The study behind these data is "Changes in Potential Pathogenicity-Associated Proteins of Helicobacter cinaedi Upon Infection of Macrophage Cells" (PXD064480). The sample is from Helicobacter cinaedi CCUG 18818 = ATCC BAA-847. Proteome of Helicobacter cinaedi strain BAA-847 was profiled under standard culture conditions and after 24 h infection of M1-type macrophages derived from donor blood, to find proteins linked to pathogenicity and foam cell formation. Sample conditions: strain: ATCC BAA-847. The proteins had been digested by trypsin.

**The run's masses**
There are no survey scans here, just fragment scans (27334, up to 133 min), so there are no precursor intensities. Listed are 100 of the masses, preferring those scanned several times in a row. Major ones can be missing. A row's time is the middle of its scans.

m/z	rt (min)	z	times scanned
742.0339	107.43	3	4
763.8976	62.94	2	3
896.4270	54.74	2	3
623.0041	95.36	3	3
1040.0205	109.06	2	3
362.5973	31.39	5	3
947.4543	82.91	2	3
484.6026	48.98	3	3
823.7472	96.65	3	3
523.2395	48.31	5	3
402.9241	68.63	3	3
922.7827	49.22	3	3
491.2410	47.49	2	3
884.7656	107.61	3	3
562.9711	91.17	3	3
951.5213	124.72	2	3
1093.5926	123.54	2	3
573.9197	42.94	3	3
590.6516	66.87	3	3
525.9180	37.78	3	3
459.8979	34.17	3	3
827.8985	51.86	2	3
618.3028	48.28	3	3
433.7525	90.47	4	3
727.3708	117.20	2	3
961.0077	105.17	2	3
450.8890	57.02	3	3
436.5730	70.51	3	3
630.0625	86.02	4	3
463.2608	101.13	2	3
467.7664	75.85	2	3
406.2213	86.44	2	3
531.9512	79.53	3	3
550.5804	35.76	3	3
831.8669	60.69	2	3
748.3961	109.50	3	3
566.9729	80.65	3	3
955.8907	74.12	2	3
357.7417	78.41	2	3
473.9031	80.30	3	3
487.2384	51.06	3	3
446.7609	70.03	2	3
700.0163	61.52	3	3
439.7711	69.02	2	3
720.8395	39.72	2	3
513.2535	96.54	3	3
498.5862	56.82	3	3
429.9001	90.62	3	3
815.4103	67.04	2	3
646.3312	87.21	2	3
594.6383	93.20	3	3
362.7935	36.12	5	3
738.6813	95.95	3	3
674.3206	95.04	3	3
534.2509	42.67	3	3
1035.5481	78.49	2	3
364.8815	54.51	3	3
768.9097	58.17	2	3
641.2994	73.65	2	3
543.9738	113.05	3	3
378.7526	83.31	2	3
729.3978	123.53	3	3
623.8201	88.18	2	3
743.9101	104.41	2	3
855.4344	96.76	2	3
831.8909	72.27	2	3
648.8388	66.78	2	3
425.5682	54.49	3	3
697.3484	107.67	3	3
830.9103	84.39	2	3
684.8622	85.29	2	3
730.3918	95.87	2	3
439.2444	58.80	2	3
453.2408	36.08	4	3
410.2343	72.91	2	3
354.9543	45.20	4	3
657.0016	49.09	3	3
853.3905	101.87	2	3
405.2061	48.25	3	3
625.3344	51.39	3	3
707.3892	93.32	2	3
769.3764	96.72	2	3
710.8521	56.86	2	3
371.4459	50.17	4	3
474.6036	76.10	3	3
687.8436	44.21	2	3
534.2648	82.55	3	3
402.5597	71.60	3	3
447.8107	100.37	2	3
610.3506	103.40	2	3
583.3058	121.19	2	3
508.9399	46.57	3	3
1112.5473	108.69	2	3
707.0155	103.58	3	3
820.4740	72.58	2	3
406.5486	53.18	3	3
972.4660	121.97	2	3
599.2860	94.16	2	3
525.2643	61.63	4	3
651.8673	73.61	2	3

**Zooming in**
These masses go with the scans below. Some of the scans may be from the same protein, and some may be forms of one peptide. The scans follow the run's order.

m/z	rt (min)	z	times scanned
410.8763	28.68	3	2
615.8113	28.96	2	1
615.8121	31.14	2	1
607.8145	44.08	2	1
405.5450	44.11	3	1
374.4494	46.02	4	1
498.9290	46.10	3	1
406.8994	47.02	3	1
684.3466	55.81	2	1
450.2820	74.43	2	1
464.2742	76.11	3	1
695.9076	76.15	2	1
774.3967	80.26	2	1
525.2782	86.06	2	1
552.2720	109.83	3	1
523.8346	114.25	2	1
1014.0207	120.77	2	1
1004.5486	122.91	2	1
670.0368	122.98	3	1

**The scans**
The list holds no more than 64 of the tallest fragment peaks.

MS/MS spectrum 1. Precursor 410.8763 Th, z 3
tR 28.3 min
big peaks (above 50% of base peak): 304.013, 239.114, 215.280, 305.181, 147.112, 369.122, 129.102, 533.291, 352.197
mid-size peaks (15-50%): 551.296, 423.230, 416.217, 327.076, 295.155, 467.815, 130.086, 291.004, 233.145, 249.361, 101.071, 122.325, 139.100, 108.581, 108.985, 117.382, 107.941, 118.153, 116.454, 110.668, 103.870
Peptide call: THIAQM(ox)VESAK
Chance of being right: 0.99
Annotated peaks:
101.071 → imm(Q)
129.102 → y(1)-H2O
130.086 → y(1)-NH3
147.112 → y(1)
239.114 → b(2)
305.181 → y(3)
352.197 → b(3)
416.217 → y(4)-H2O
423.230 → b(4)
533.291 → y(5)
551.296 → b(5)

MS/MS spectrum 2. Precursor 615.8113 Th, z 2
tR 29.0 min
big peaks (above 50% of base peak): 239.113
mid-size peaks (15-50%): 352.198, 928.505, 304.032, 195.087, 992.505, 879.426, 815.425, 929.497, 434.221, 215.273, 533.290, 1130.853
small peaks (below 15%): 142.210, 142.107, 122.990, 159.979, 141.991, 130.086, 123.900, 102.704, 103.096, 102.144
The same neutral mass as scan 1, in a different charge state. Recurring here: that scan's b(2), b(3) and y(5).
Peptide call: THIAQM(ox)VESAK
Chance of being right: 0.90
Annotated peaks:
130.086 → y(1)-NH3
239.113 → b(2)
352.198 → b(3)
434.221 → y(4)
533.290 → y(5)
815.425 → y(8)-CH4SO
879.426 → y(8)
928.505 → y(9)-CH4SO
992.505 → y(9)

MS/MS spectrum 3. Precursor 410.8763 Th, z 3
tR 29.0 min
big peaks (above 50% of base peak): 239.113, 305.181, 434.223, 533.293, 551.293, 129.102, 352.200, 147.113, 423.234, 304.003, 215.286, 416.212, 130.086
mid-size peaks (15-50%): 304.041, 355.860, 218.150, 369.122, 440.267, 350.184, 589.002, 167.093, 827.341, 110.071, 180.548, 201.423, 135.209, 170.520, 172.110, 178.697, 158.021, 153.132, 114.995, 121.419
Same precursor as scan 1. The peaks in common include scan 1's b(2), b(3), b(4), b(5), y(1), y(3) and y(5).
Peptide call: THIAQM(ox)VESAK
Chance of being right: 0.99
Annotated peaks:
110.071 → imm(H)
129.102 → y(1)-H2O
130.086 → y(1)-NH3
147.113 → y(1)
218.150 → y(2)
239.113 → b(2)
305.181 → y(3)
352.200 → b(3)
416.212 → y(4)-H2O
423.234 → b(4)
434.223 → y(4)
533.293 → y(5)
551.293 → b(5)

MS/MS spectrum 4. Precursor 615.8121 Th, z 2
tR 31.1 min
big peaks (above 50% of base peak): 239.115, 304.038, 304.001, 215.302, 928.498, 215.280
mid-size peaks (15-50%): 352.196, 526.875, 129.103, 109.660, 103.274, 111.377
Peptide call: THIAQM(ox)VESAK
Chance of being right: 0.60
Annotated peaks:
129.103 → y(1)-H2O
239.115 → b(2)
352.196 → b(3)

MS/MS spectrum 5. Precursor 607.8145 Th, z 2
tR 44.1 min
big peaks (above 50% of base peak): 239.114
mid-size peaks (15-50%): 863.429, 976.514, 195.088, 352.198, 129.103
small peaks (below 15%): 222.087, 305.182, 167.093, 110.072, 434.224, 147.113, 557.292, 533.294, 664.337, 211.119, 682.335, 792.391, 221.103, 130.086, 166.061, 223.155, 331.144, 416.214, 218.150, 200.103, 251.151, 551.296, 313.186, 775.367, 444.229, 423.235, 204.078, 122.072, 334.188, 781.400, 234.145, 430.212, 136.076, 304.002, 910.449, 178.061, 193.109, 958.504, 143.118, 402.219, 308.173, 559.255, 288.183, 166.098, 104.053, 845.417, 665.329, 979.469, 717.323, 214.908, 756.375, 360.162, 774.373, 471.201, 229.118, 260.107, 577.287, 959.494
Against scan 1, this peptide measures about 15.99 Da lighter. The peaks in common include that scan's b(2), b(3), b(4), b(5), y(1), y(3) and y(5).
Peptide call: THIAQMVESAK
Chance of being right: 0.99
Annotated peaks:
104.053 → imm(M)
110.072 → imm(H)
129.103 → y(1)-H2O
130.086 → y(1)-NH3
147.113 → y(1)
200.103 → internal AQ
211.119 → a(2)
218.150 → y(2)
221.103 → b(2)-H2O
223.155 → internal HI-CO
229.118 → internal VE
239.114 → b(2)
251.151 → internal HI
260.107 → internal QM
305.182 → y(3)
313.186 → internal IAQ
331.144 → internal AQM
334.188 → b(3)-H2O
352.198 → b(3)
416.214 → y(4)-H2O
423.235 → b(4)
430.212 → internal AQMV
434.224 → y(4)
444.229 → internal IAQM
533.294 → y(5)
551.296 → b(5)
557.292 → y(10)++
664.337 → y(6)
682.335 → b(6)
775.367 → y(7)-NH3
781.400 → b(7)
792.391 → y(7)
845.417 → y(8)-H2O
863.429 → y(8)
910.449 → b(8)
958.504 → y(9)-H2O
959.494 → y(9)-NH3
976.514 → y(9)
979.469 → b(9)-H2O

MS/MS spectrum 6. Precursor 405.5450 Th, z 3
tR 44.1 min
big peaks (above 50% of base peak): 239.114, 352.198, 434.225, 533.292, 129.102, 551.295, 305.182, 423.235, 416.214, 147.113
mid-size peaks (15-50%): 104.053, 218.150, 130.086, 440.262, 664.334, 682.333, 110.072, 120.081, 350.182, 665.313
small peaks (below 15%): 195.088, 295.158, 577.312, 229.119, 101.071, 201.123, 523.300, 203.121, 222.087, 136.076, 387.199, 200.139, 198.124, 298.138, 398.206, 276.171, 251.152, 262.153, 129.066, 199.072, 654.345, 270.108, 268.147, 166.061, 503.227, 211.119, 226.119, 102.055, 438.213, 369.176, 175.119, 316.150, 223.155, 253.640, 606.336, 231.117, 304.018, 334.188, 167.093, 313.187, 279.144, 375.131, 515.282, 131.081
Same neutral mass as scan 5, in a different charge state and at about the same time. Recurring here: scan 5's b(5), b(6), y(1), y(2), y(3), y(4), y(5) and y(6).
Peptide call: THIAQMVESAK
Chance of being right: 0.99
Annotated peaks:
101.071 → imm(Q)
102.055 → imm(E)
104.053 → imm(M)
110.072 → imm(H)
129.102 → y(1)-H2O
130.086 → y(1)-NH3
147.113 → y(1)
200.139 → y(2)-H2O
201.123 → y(2)-NH3
203.121 → internal MV-CO
211.119 → a(2)
218.150 → y(2)
223.155 → internal HI-CO
229.119 → internal VE
231.117 → internal MV
239.114 → b(2)
251.152 → internal HI
298.138 → internal VES-H2O
305.182 → y(3)
313.187 → internal IAQ
316.150 → internal VES
334.188 → b(3)-H2O
352.198 → b(3)
416.214 → y(4)-H2O
423.235 → b(4)
434.225 → y(4)
515.282 → y(5)-H2O
523.300 → a(5)
533.292 → y(5)
551.295 → b(5)
664.334 → y(6)
665.313 → b(6)-NH3
682.333 → b(6)

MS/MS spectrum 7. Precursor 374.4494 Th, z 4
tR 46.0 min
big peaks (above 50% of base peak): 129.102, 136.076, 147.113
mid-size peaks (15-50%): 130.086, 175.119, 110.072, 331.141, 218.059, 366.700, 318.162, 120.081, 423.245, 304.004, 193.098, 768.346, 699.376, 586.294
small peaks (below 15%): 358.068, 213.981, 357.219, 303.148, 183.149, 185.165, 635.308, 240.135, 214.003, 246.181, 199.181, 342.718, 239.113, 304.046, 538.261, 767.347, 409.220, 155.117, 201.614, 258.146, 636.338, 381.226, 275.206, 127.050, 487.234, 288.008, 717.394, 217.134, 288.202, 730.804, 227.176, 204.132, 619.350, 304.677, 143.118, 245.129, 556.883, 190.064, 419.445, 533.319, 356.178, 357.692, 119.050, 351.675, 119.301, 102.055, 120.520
Peptide call: C(cam)GIVGYIGRDEKK
Chance of being right: 0.99
Annotated peaks:
102.055 → imm(E)
129.102 → y(1)-H2O
130.086 → y(1)-NH3
136.076 → imm(Y)
147.113 → y(1)
190.064 → a(2)
218.059 → b(2)
275.206 → y(2)
303.148 → a(3)
331.141 → b(3)
357.692 → y(6)-H2O++
366.700 → y(6)++
423.245 → y(7)++
487.234 → b(5)

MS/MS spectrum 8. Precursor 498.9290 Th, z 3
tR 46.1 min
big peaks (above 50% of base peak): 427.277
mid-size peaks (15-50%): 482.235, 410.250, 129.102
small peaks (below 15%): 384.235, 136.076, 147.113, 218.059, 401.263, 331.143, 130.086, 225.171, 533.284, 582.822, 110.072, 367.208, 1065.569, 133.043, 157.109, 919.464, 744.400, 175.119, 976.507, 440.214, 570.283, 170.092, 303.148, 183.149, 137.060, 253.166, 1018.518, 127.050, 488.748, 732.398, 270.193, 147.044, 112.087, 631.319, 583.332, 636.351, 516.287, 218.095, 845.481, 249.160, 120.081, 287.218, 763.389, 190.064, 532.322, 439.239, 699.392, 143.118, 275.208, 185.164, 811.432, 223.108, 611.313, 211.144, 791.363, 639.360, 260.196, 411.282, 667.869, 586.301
The same neutral mass as scan 7, in a different charge state and at about the same time. The peaks in common include scan 7's b(2), b(3), y(1) and y(2).
Peptide call: C(cam)GIVGYIGRDEKK
Chance of being right: 0.99
Annotated peaks:
112.087 → imm(R-NH3)
129.102 → y(1)-H2O
130.086 → y(1)-NH3
133.043 → a(1)
136.076 → imm(Y)
147.113 → y(1)
190.064 → a(2)
218.059 → b(2)
275.208 → y(2)
303.148 → a(3)
331.143 → b(3)
488.748 → b(9)++
533.284 → y(9)++
582.822 → y(10)++
639.360 → y(11)++
667.869 → y(12)++
732.398 → y(6)
763.389 → b(7)
845.481 → y(7)
976.507 → b(9)
1065.569 → y(9)

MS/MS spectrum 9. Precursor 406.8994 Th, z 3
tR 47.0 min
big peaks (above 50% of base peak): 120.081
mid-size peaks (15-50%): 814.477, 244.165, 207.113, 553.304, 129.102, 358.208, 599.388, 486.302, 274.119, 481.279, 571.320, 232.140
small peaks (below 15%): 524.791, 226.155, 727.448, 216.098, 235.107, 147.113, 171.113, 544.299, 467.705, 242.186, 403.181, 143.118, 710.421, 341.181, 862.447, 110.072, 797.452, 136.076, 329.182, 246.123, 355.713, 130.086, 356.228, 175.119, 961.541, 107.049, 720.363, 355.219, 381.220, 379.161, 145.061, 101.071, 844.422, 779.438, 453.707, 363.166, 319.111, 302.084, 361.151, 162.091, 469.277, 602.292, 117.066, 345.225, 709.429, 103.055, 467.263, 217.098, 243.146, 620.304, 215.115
Peptide call: LGSFSQLKNPK
Chance of being right: 0.99
Annotated peaks:
101.071 → imm(Q)
117.066 → internal GS-CO
120.081 → imm(F)
129.102 → y(1)-H2O
130.086 → y(1)-NH3
143.118 → a(2)
145.061 → internal GS
147.113 → y(1)
171.113 → b(2)
207.113 → internal SF-CO
216.098 → internal SQ
217.098 → internal SF-H2O
226.155 → y(2)-H2O
235.107 → internal SF
242.186 → internal LK
243.146 → internal KN
244.165 → y(2)
329.182 → internal SQL
341.181 → y(3)-NH3
355.713 → y(6)-NH3++
356.228 → internal LKN
358.208 → y(3)
363.166 → internal FSQ
379.161 → internal GSFS
469.277 → y(4)-NH3
481.279 → y(8)++
486.302 → y(4)
524.791 → y(9)++
544.299 → y(10)-H2O++
553.304 → y(10)++
599.388 → y(5)
602.292 → b(6)-H2O
620.304 → b(6)
710.421 → y(6)-NH3
727.448 → y(6)
797.452 → y(7)-NH3
814.477 → y(7)
961.541 → y(8)

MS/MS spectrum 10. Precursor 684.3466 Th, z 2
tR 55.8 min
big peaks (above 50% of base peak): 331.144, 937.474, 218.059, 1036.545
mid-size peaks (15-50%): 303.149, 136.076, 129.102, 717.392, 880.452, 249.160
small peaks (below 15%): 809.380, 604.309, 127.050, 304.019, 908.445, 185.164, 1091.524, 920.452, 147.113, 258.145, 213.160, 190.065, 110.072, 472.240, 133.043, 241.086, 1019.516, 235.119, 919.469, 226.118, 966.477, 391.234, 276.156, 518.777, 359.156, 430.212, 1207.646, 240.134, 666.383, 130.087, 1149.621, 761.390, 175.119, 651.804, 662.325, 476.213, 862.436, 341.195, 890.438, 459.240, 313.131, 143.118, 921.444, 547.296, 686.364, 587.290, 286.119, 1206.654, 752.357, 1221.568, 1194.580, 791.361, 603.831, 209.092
Peptide call: C(cam)GIVGYIGRDEK with an M+1 precursor
Chance of being right: 0.99
Annotated peaks:
129.102 → y(1)-H2O
130.087 → y(1)-NH3
133.043 → a(1)
136.076 → imm(Y)
147.113 → y(1)
185.164 → internal IV-CO
190.065 → a(2)
213.160 → internal IV
218.059 → b(2)
258.145 → y(2)-H2O
276.156 → y(2)
303.149 → a(3)
313.131 → b(3)-H2O
331.144 → b(3)
430.212 → b(4)
518.777 → y(9)++
603.831 → y(11)++
604.309 → y(5)
717.392 → y(6)
862.436 → y(7)-H2O
880.452 → y(7)
919.469 → y(8)-H2O
920.452 → y(8)-NH3
937.474 → y(8)
1019.516 → y(9)-NH3
1036.545 → y(9)
1091.524 → b(10)
1149.621 → y(10)
1206.654 → y(11)

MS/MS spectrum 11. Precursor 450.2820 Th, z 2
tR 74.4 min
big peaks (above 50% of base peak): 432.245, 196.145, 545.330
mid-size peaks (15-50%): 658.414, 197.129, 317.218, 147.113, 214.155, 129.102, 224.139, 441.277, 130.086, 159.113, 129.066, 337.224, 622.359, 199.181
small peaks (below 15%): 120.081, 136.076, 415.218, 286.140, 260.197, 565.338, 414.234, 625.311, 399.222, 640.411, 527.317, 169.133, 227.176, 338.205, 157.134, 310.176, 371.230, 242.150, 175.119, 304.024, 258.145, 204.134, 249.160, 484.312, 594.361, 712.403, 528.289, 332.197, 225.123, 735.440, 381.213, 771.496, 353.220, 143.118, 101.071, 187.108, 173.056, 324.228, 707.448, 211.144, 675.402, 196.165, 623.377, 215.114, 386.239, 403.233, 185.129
Peptide call: QILLN(deam)GLK
Chance of being right: 0.99
Annotated peaks:
101.071 → a(1)
129.102 → y(1)-H2O
130.086 → y(1)-NH3
147.113 → y(1)
173.056 → internal N(deam)G
199.181 → internal IL-CO
214.155 → a(2)
224.139 → b(2)-H2O
225.123 → b(2)-NH3
227.176 → internal IL
242.150 → b(2)
260.197 → y(2)
286.140 → internal LN(deam)G
317.218 → y(3)
337.224 → b(3)-H2O
338.205 → b(3)-NH3
399.222 → internal LLN(deam)G
414.234 → y(4)-H2O
415.218 → y(4)-NH3
432.245 → y(4)
441.277 → parent-H2O++
545.330 → y(5)
565.338 → b(5)-H2O
622.359 → b(6)-H2O
658.414 → y(6)
735.440 → b(7)-H2O
771.496 → y(7)

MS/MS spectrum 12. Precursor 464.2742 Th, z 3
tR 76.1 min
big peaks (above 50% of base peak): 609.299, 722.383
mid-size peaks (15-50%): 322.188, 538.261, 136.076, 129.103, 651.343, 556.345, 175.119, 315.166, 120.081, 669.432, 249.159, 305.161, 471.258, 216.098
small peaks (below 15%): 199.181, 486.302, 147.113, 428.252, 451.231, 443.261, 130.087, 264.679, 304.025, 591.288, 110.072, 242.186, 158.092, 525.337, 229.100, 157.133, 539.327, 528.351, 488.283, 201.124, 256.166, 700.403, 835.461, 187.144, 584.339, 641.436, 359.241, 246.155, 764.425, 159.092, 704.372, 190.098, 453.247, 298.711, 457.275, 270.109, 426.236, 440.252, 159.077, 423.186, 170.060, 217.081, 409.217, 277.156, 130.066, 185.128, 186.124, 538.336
Peptide call: IKTNVLIASEFR
Chance of being right: 0.98
Annotated peaks:
120.081 → imm(F)
157.133 → internal IA-CO
158.092 → y(1)-NH3
159.077 → internal AS
175.119 → y(1)
185.128 → internal IA
216.098 → internal TN
217.081 → internal SE
242.186 → b(2)
305.161 → y(2)-NH3
315.166 → internal TNV
322.188 → y(2)
428.252 → internal TNVL
440.252 → b(4)-NH3
443.261 → internal KTNV
451.231 → y(3)
457.275 → b(4)
528.351 → a(5)
538.261 → y(4)
538.336 → b(5)-H2O
556.345 → b(5)
591.288 → y(5)-H2O
609.299 → y(5)
641.436 → a(6)
669.432 → b(6)
704.372 → y(6)-H2O
722.383 → y(6)
835.461 → y(7)

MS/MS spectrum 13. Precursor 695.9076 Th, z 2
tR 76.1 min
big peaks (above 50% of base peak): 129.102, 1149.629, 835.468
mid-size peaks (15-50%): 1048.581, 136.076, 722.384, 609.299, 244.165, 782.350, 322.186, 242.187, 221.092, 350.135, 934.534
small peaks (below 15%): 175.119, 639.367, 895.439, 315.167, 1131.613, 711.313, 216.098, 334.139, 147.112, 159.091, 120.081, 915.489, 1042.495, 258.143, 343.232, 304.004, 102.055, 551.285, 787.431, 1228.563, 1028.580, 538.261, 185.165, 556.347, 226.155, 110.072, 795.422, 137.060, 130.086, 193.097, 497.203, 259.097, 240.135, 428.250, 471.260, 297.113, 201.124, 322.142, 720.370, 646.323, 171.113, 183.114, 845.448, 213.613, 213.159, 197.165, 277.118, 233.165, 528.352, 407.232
The same neutral mass as scan 12, at another charge and at about the same time. Shared peaks include that scan's b(2), b(5), y(1), y(2), y(4), y(5), y(6) and y(7).
Peptide call: IKTNVLIASEFR
Chance of being right: 0.99
Annotated peaks:
102.055 → imm(E)
120.081 → imm(F)
175.119 → y(1)
185.165 → internal VL-CO
213.159 → internal VL
216.098 → internal TN
242.187 → b(2)
277.118 → internal EF
315.167 → internal TNV
322.186 → y(2)
343.232 → b(3)
428.250 → internal TNVL
528.352 → a(5)
538.261 → y(4)
556.347 → b(5)
609.299 → y(5)
639.367 → y(11)++
722.384 → y(6)
835.468 → y(7)
934.534 → y(8)
1048.581 → y(9)
1131.613 → y(10)-H2O
1149.629 → y(10)
Likely co-fragmented peptide: YGEFIAC(cam)SGYPK, 2+, precursor 696.32. Ions: y(1) 147.112, b(2) 221.092, y(2) 244.165, b(3) 350.135, y(3) 407.232, b(4) 497.203, y(5) 551.285, y(6) 711.313, y(7) 782.350, y(8) 895.439, y(11) 1228.563

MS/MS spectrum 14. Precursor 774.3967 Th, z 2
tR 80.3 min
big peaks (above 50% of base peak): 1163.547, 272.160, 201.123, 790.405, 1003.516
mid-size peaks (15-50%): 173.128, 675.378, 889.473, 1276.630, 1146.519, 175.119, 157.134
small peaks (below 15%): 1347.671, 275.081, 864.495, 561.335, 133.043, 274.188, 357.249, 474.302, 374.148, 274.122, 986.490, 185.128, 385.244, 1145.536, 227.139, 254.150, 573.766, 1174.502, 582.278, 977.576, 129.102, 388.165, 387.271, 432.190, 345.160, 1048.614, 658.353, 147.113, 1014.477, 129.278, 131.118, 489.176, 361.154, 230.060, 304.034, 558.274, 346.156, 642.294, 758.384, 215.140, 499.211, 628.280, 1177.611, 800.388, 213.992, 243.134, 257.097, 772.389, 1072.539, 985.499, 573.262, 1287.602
Peptide call: SLAIC(cam)NVDNSSIVR
Chance of being right: 0.99
Annotated peaks:
133.043 → imm(C(cam))
157.134 → internal LA-CO
173.128 → a(2)
175.119 → y(1)
185.128 → internal LA
201.123 → b(2)
254.150 → b(3)-H2O
272.160 → b(3)
274.122 → internal IC(cam)
274.188 → y(2)
275.081 → internal C(cam)N
345.160 → internal AIC(cam)
357.249 → a(4)
374.148 → internal C(cam)NV
385.244 → b(4)
387.271 → y(3)
388.165 → internal IC(cam)N
474.302 → y(4)
489.176 → internal C(cam)NVD
561.335 → y(5)
573.766 → y(10)-NH3++
582.278 → y(10)++
642.294 → b(6)-NH3
658.353 → y(6)-NH3
675.378 → y(6)
758.384 → b(7)
772.389 → y(7)-H2O
790.405 → y(7)
889.473 → y(8)
985.499 → y(9)-H2O
986.490 → y(9)-NH3
1003.516 → y(9)
1145.536 → y(10)-H2O
1146.519 → y(10)-NH3
1163.547 → y(10)
1276.630 → y(11)
1347.671 → y(12)

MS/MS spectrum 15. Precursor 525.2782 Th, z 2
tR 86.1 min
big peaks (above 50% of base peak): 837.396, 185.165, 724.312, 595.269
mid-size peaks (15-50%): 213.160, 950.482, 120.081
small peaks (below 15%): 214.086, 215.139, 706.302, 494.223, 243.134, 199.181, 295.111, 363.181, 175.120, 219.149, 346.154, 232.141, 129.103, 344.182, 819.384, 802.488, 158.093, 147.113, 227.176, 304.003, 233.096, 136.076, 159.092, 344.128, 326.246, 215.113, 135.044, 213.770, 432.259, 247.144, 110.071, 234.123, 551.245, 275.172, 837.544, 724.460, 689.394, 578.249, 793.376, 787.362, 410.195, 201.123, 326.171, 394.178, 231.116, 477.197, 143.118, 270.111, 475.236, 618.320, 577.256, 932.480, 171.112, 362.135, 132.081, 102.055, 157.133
Peptide call: VLLETMMGR
Chance of being right: 0.99
Annotated peaks:
102.055 → imm(E)
158.093 → y(1)-NH3
175.120 → y(1)
185.165 → a(2)
199.181 → internal LL-CO
213.160 → b(2)
215.113 → y(2)-NH3
215.139 → internal LE-CO
227.176 → internal LL
232.141 → y(2)
233.096 → internal TM
243.134 → internal LE
326.171 → internal LET-H2O
326.246 → b(3)
344.128 → internal ETM-H2O
344.182 → internal LET
346.154 → y(3)-NH3
362.135 → internal ETM
363.181 → y(3)
410.195 → y(7)-H2O++
477.197 → y(4)-NH3
494.223 → y(4)
577.256 → y(5)-H2O
595.269 → y(5)
706.302 → y(6)-H2O
724.312 → y(6)
819.384 → y(7)-H2O
837.396 → y(7)
950.482 → y(8)

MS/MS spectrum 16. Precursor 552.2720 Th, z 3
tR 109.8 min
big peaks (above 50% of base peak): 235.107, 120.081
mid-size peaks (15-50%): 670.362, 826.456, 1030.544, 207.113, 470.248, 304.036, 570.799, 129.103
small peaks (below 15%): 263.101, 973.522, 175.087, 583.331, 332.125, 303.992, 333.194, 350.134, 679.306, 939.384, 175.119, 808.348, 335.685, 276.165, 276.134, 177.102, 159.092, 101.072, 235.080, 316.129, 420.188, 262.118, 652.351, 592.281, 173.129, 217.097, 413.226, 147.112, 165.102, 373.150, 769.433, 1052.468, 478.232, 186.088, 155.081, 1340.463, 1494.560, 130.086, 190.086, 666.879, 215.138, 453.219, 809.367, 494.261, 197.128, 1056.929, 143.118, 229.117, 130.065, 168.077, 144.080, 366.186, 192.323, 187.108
Peptide call: DFSFQGFGVSIGHTR
Chance of being right: 0.99
Annotated peaks:
101.072 → imm(Q)
120.081 → imm(F)
175.119 → y(1)
186.088 → internal QG
187.108 → internal VS
207.113 → y(3)++
235.107 → a(2)
262.118 → internal GFG
263.101 → b(2)
276.134 → internal FQ
276.165 → y(2)
332.125 → b(3)-H2O
335.685 → y(6)++
350.134 → b(3)
413.226 → y(3)
420.188 → internal SFQG
453.219 → y(4)-NH3
470.248 → y(4)
570.799 → y(11)-H2O++
583.331 → y(5)
652.351 → y(6)-H2O
670.362 → y(6)
769.433 → y(7)
826.456 → y(8)
973.522 → y(9)
1030.544 → y(10)

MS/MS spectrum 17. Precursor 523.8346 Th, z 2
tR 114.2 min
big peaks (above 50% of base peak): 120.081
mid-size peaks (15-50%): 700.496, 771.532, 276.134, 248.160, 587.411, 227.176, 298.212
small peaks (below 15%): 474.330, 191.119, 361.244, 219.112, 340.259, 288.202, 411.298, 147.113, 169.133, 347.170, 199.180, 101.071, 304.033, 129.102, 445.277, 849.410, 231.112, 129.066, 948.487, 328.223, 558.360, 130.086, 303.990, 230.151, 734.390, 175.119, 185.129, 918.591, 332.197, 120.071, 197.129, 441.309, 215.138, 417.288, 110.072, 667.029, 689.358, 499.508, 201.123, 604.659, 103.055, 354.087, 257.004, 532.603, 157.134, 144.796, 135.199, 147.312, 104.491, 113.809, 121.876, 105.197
Peptide call: GAFAILLITK
Chance of being right: 0.99
Annotated peaks:
101.071 → a(2)
120.081 → imm(F)
129.066 → b(2)
129.102 → y(1)-H2O
130.086 → y(1)-NH3
147.113 → y(1)
157.134 → internal AI-CO
185.129 → internal AI
191.119 → internal AF-CO
197.129 → internal IT-H2O
199.180 → internal IL-CO
215.138 → internal IT
219.112 → internal AF
227.176 → internal IL
230.151 → y(2)-H2O
248.160 → y(2)
276.134 → b(3)
298.212 → internal AIL
328.223 → internal LIT
332.197 → internal FAI
340.259 → internal ILL
347.170 → b(4)
361.244 → y(3)
411.298 → internal AILL
441.309 → internal LLIT
445.277 → internal FAIL
474.330 → y(4)
587.411 → y(5)
700.496 → y(6)
771.532 → y(7)

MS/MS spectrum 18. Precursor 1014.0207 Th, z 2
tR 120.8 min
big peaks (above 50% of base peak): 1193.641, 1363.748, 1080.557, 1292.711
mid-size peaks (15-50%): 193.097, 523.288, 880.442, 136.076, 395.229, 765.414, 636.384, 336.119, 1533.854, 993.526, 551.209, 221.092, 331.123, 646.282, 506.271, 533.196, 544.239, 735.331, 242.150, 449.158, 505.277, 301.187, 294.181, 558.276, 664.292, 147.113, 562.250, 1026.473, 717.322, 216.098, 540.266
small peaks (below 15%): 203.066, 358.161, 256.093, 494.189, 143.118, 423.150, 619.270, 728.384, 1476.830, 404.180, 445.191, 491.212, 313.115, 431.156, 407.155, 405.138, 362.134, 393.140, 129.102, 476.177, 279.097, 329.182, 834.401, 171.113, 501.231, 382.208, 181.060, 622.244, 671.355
Peptide call: GYDSAGIAVLSLDELQTFK
Chance of being right: 0.99
Annotated peaks:
129.102 → y(1)-H2O
136.076 → imm(Y)
143.118 → internal GI-CO
147.113 → y(1)
171.113 → internal GI
193.097 → a(2)
203.066 → internal DS
216.098 → internal SAG
221.092 → b(2)
242.150 → internal LQ
279.097 → internal YD
294.181 → y(2)
329.182 → internal SAGI
331.123 → internal DSAG
336.119 → b(3)
358.161 → internal LDE
395.229 → y(3)
405.138 → b(4)-H2O
423.150 → b(4)
445.191 → internal SLDE
476.177 → b(5)-H2O
494.189 → b(5)
505.277 → y(4)-H2O
523.288 → y(4)
533.196 → b(6)-H2O
551.209 → b(6)
646.282 → b(7)-H2O
664.292 → b(7)
717.322 → b(8)-H2O
735.331 → b(8)
765.414 → y(6)
834.401 → b(9)
880.442 → y(7)
993.526 → y(8)
1080.557 → y(9)
1193.641 → y(10)
1292.711 → y(11)
1363.748 → y(12)
1476.830 → y(13)
1533.854 → y(14)

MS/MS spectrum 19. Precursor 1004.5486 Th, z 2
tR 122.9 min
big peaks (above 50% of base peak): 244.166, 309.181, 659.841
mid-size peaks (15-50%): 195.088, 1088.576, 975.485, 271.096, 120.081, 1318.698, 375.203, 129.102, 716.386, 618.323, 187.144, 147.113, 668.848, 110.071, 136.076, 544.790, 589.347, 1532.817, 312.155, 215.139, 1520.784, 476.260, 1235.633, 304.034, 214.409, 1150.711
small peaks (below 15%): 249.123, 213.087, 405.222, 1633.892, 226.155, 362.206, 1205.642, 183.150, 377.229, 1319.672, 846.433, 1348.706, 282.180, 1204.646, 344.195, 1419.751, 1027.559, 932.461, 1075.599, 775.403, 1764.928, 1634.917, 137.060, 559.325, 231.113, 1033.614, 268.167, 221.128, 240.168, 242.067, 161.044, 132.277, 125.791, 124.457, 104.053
Peptide call: HGPIALADAELFTLALMPK
Chance of being right: 0.99
Annotated peaks:
104.053 → imm(M)
110.071 → imm(H)
120.081 → imm(F)
129.102 → y(1)-H2O
147.113 → y(1)
187.144 → internal TL-CO
195.088 → b(2)
215.139 → internal TL
221.128 → internal FT-CO
226.155 → y(2)-H2O
231.113 → internal FT-H2O
244.166 → y(2)
249.123 → internal FT
268.167 → internal GPI
282.180 → internal PIA
344.195 → internal LFT-H2O
362.206 → internal LFT
375.203 → y(3)
377.229 → a(4)
405.222 → b(4)
476.260 → b(5)
544.790 → b(11)++
559.325 → y(5)
589.347 → b(6)
618.323 → b(12)++
659.841 → b(13)-H2O++
668.848 → b(13)++
716.386 → b(14)-H2O++
775.403 → b(8)
846.433 → b(9)
975.485 → b(10)
1033.614 → y(9)
1088.576 → b(11)
1235.633 → b(12)
1318.698 → b(13)-H2O
1348.706 → y(12)
1419.751 → y(13)
1520.784 → b(15)
1532.817 → y(14)
1633.892 → b(16)
1764.928 → b(17)

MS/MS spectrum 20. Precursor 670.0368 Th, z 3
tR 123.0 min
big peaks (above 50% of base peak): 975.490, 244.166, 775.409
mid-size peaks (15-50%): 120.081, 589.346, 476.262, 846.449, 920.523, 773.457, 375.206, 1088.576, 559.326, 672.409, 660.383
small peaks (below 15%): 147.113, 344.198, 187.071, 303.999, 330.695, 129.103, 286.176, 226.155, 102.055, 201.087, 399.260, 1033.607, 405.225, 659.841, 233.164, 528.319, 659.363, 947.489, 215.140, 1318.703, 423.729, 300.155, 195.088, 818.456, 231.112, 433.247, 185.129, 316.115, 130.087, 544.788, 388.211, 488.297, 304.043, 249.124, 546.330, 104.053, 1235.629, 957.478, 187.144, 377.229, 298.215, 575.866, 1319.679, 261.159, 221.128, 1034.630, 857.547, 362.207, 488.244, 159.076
Same neutral mass as scan 19, in a different charge state and at about the same time. Recurring here: that scan's b(11), b(11)++, b(12), y(1), y(2), y(3), y(5) and y(9).
Peptide call: HGPIALADAELFTLALMPK
Chance of being right: 0.99
Annotated peaks:
102.055 → imm(E)
104.053 → imm(M)
120.081 → imm(F)
129.103 → y(1)-H2O
130.087 → y(1)-NH3
147.113 → y(1)
159.076 → internal AD-CO
185.129 → internal IA
187.071 → internal AD
187.144 → internal TL-CO
195.088 → b(2)
201.087 → internal AE
215.140 → internal TL
221.128 → internal FT-CO
226.155 → y(2)-H2O
231.112 → internal FT-H2O
233.164 → internal LF-CO
244.166 → y(2)
249.124 → internal FT
261.159 → internal LF
286.176 → b(6)-H2O++
298.215 → internal IAL
300.155 → internal LAD
316.115 → internal DAE
330.695 → b(7)++
344.198 → internal LFT-H2O
362.207 → internal LFT
375.206 → y(3)
377.229 → a(4)
388.211 → b(8)++
399.260 → internal TLAL
405.225 → b(4)
423.729 → b(9)++
433.247 → internal FTLA
476.262 → b(5)
488.244 → b(10)++
488.297 → y(4)
544.788 → b(11)++
559.326 → y(5)
589.346 → b(6)
659.841 → b(13)-H2O++
660.383 → b(7)
672.409 → y(6)
773.457 → y(7)
775.409 → b(8)
818.456 → a(9)
846.449 → b(9)
920.523 → y(8)
947.489 → a(10)
957.478 → b(10)-H2O
975.490 → b(10)
1033.607 → y(9)
1088.576 → b(11)
1235.629 → b(12)

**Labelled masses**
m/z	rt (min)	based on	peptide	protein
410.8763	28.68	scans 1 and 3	THIAQM(ox)VESAK	glmS
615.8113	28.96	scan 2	THIAQM(ox)VESAK	glmS
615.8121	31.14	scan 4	THIAQM(ox)VESAK (uncertain)	glmS, if the peptide is right
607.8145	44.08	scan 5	THIAQMVESAK	glmS
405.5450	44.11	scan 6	THIAQMVESAK	glmS
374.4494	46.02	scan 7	C(cam)GIVGYIGRDEKK	glmS
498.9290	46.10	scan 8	C(cam)GIVGYIGRDEKK	glmS
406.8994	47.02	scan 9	LGSFSQLKNPK	glmS
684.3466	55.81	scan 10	C(cam)GIVGYIGRDEK with an M+1 precursor	glmS
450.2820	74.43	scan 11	QILLN(deam)GLK	glmS
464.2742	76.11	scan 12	IKTNVLIASEFR	glmS
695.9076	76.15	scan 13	IKTNVLIASEFR	glmS
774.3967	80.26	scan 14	SLAIC(cam)NVDNSSIVR	glmS
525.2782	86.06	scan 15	VLLETMMGR	glmS
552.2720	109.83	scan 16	DFSFQGFGVSIGHTR	glmS
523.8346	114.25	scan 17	GAFAILLITK	glmS
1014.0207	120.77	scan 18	GYDSAGIAVLSLDELQTFK	glmS
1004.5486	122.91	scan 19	HGPIALADAELFTLALMPK	glmS
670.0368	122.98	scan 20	HGPIALADAELFTLALMPK	glmS

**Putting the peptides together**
- Scans 1, 2, 3, 5, 6, 7, 8, 9, 10, 11, 12, 13, 14, 15, 16, 17, 18, 19 and 20: 12 peptides of Glutamine--fructose-6-phosphate aminotransferase [isomerizing] (glmS, A0AAI8MKF6). These scans cover residues 2-22, 28-46, 60-74, 155-164, 220-230, 258-266, 313-324, 362-375, 425-435 and 497-515 of its 598 residues. Scan 4 may belong here too.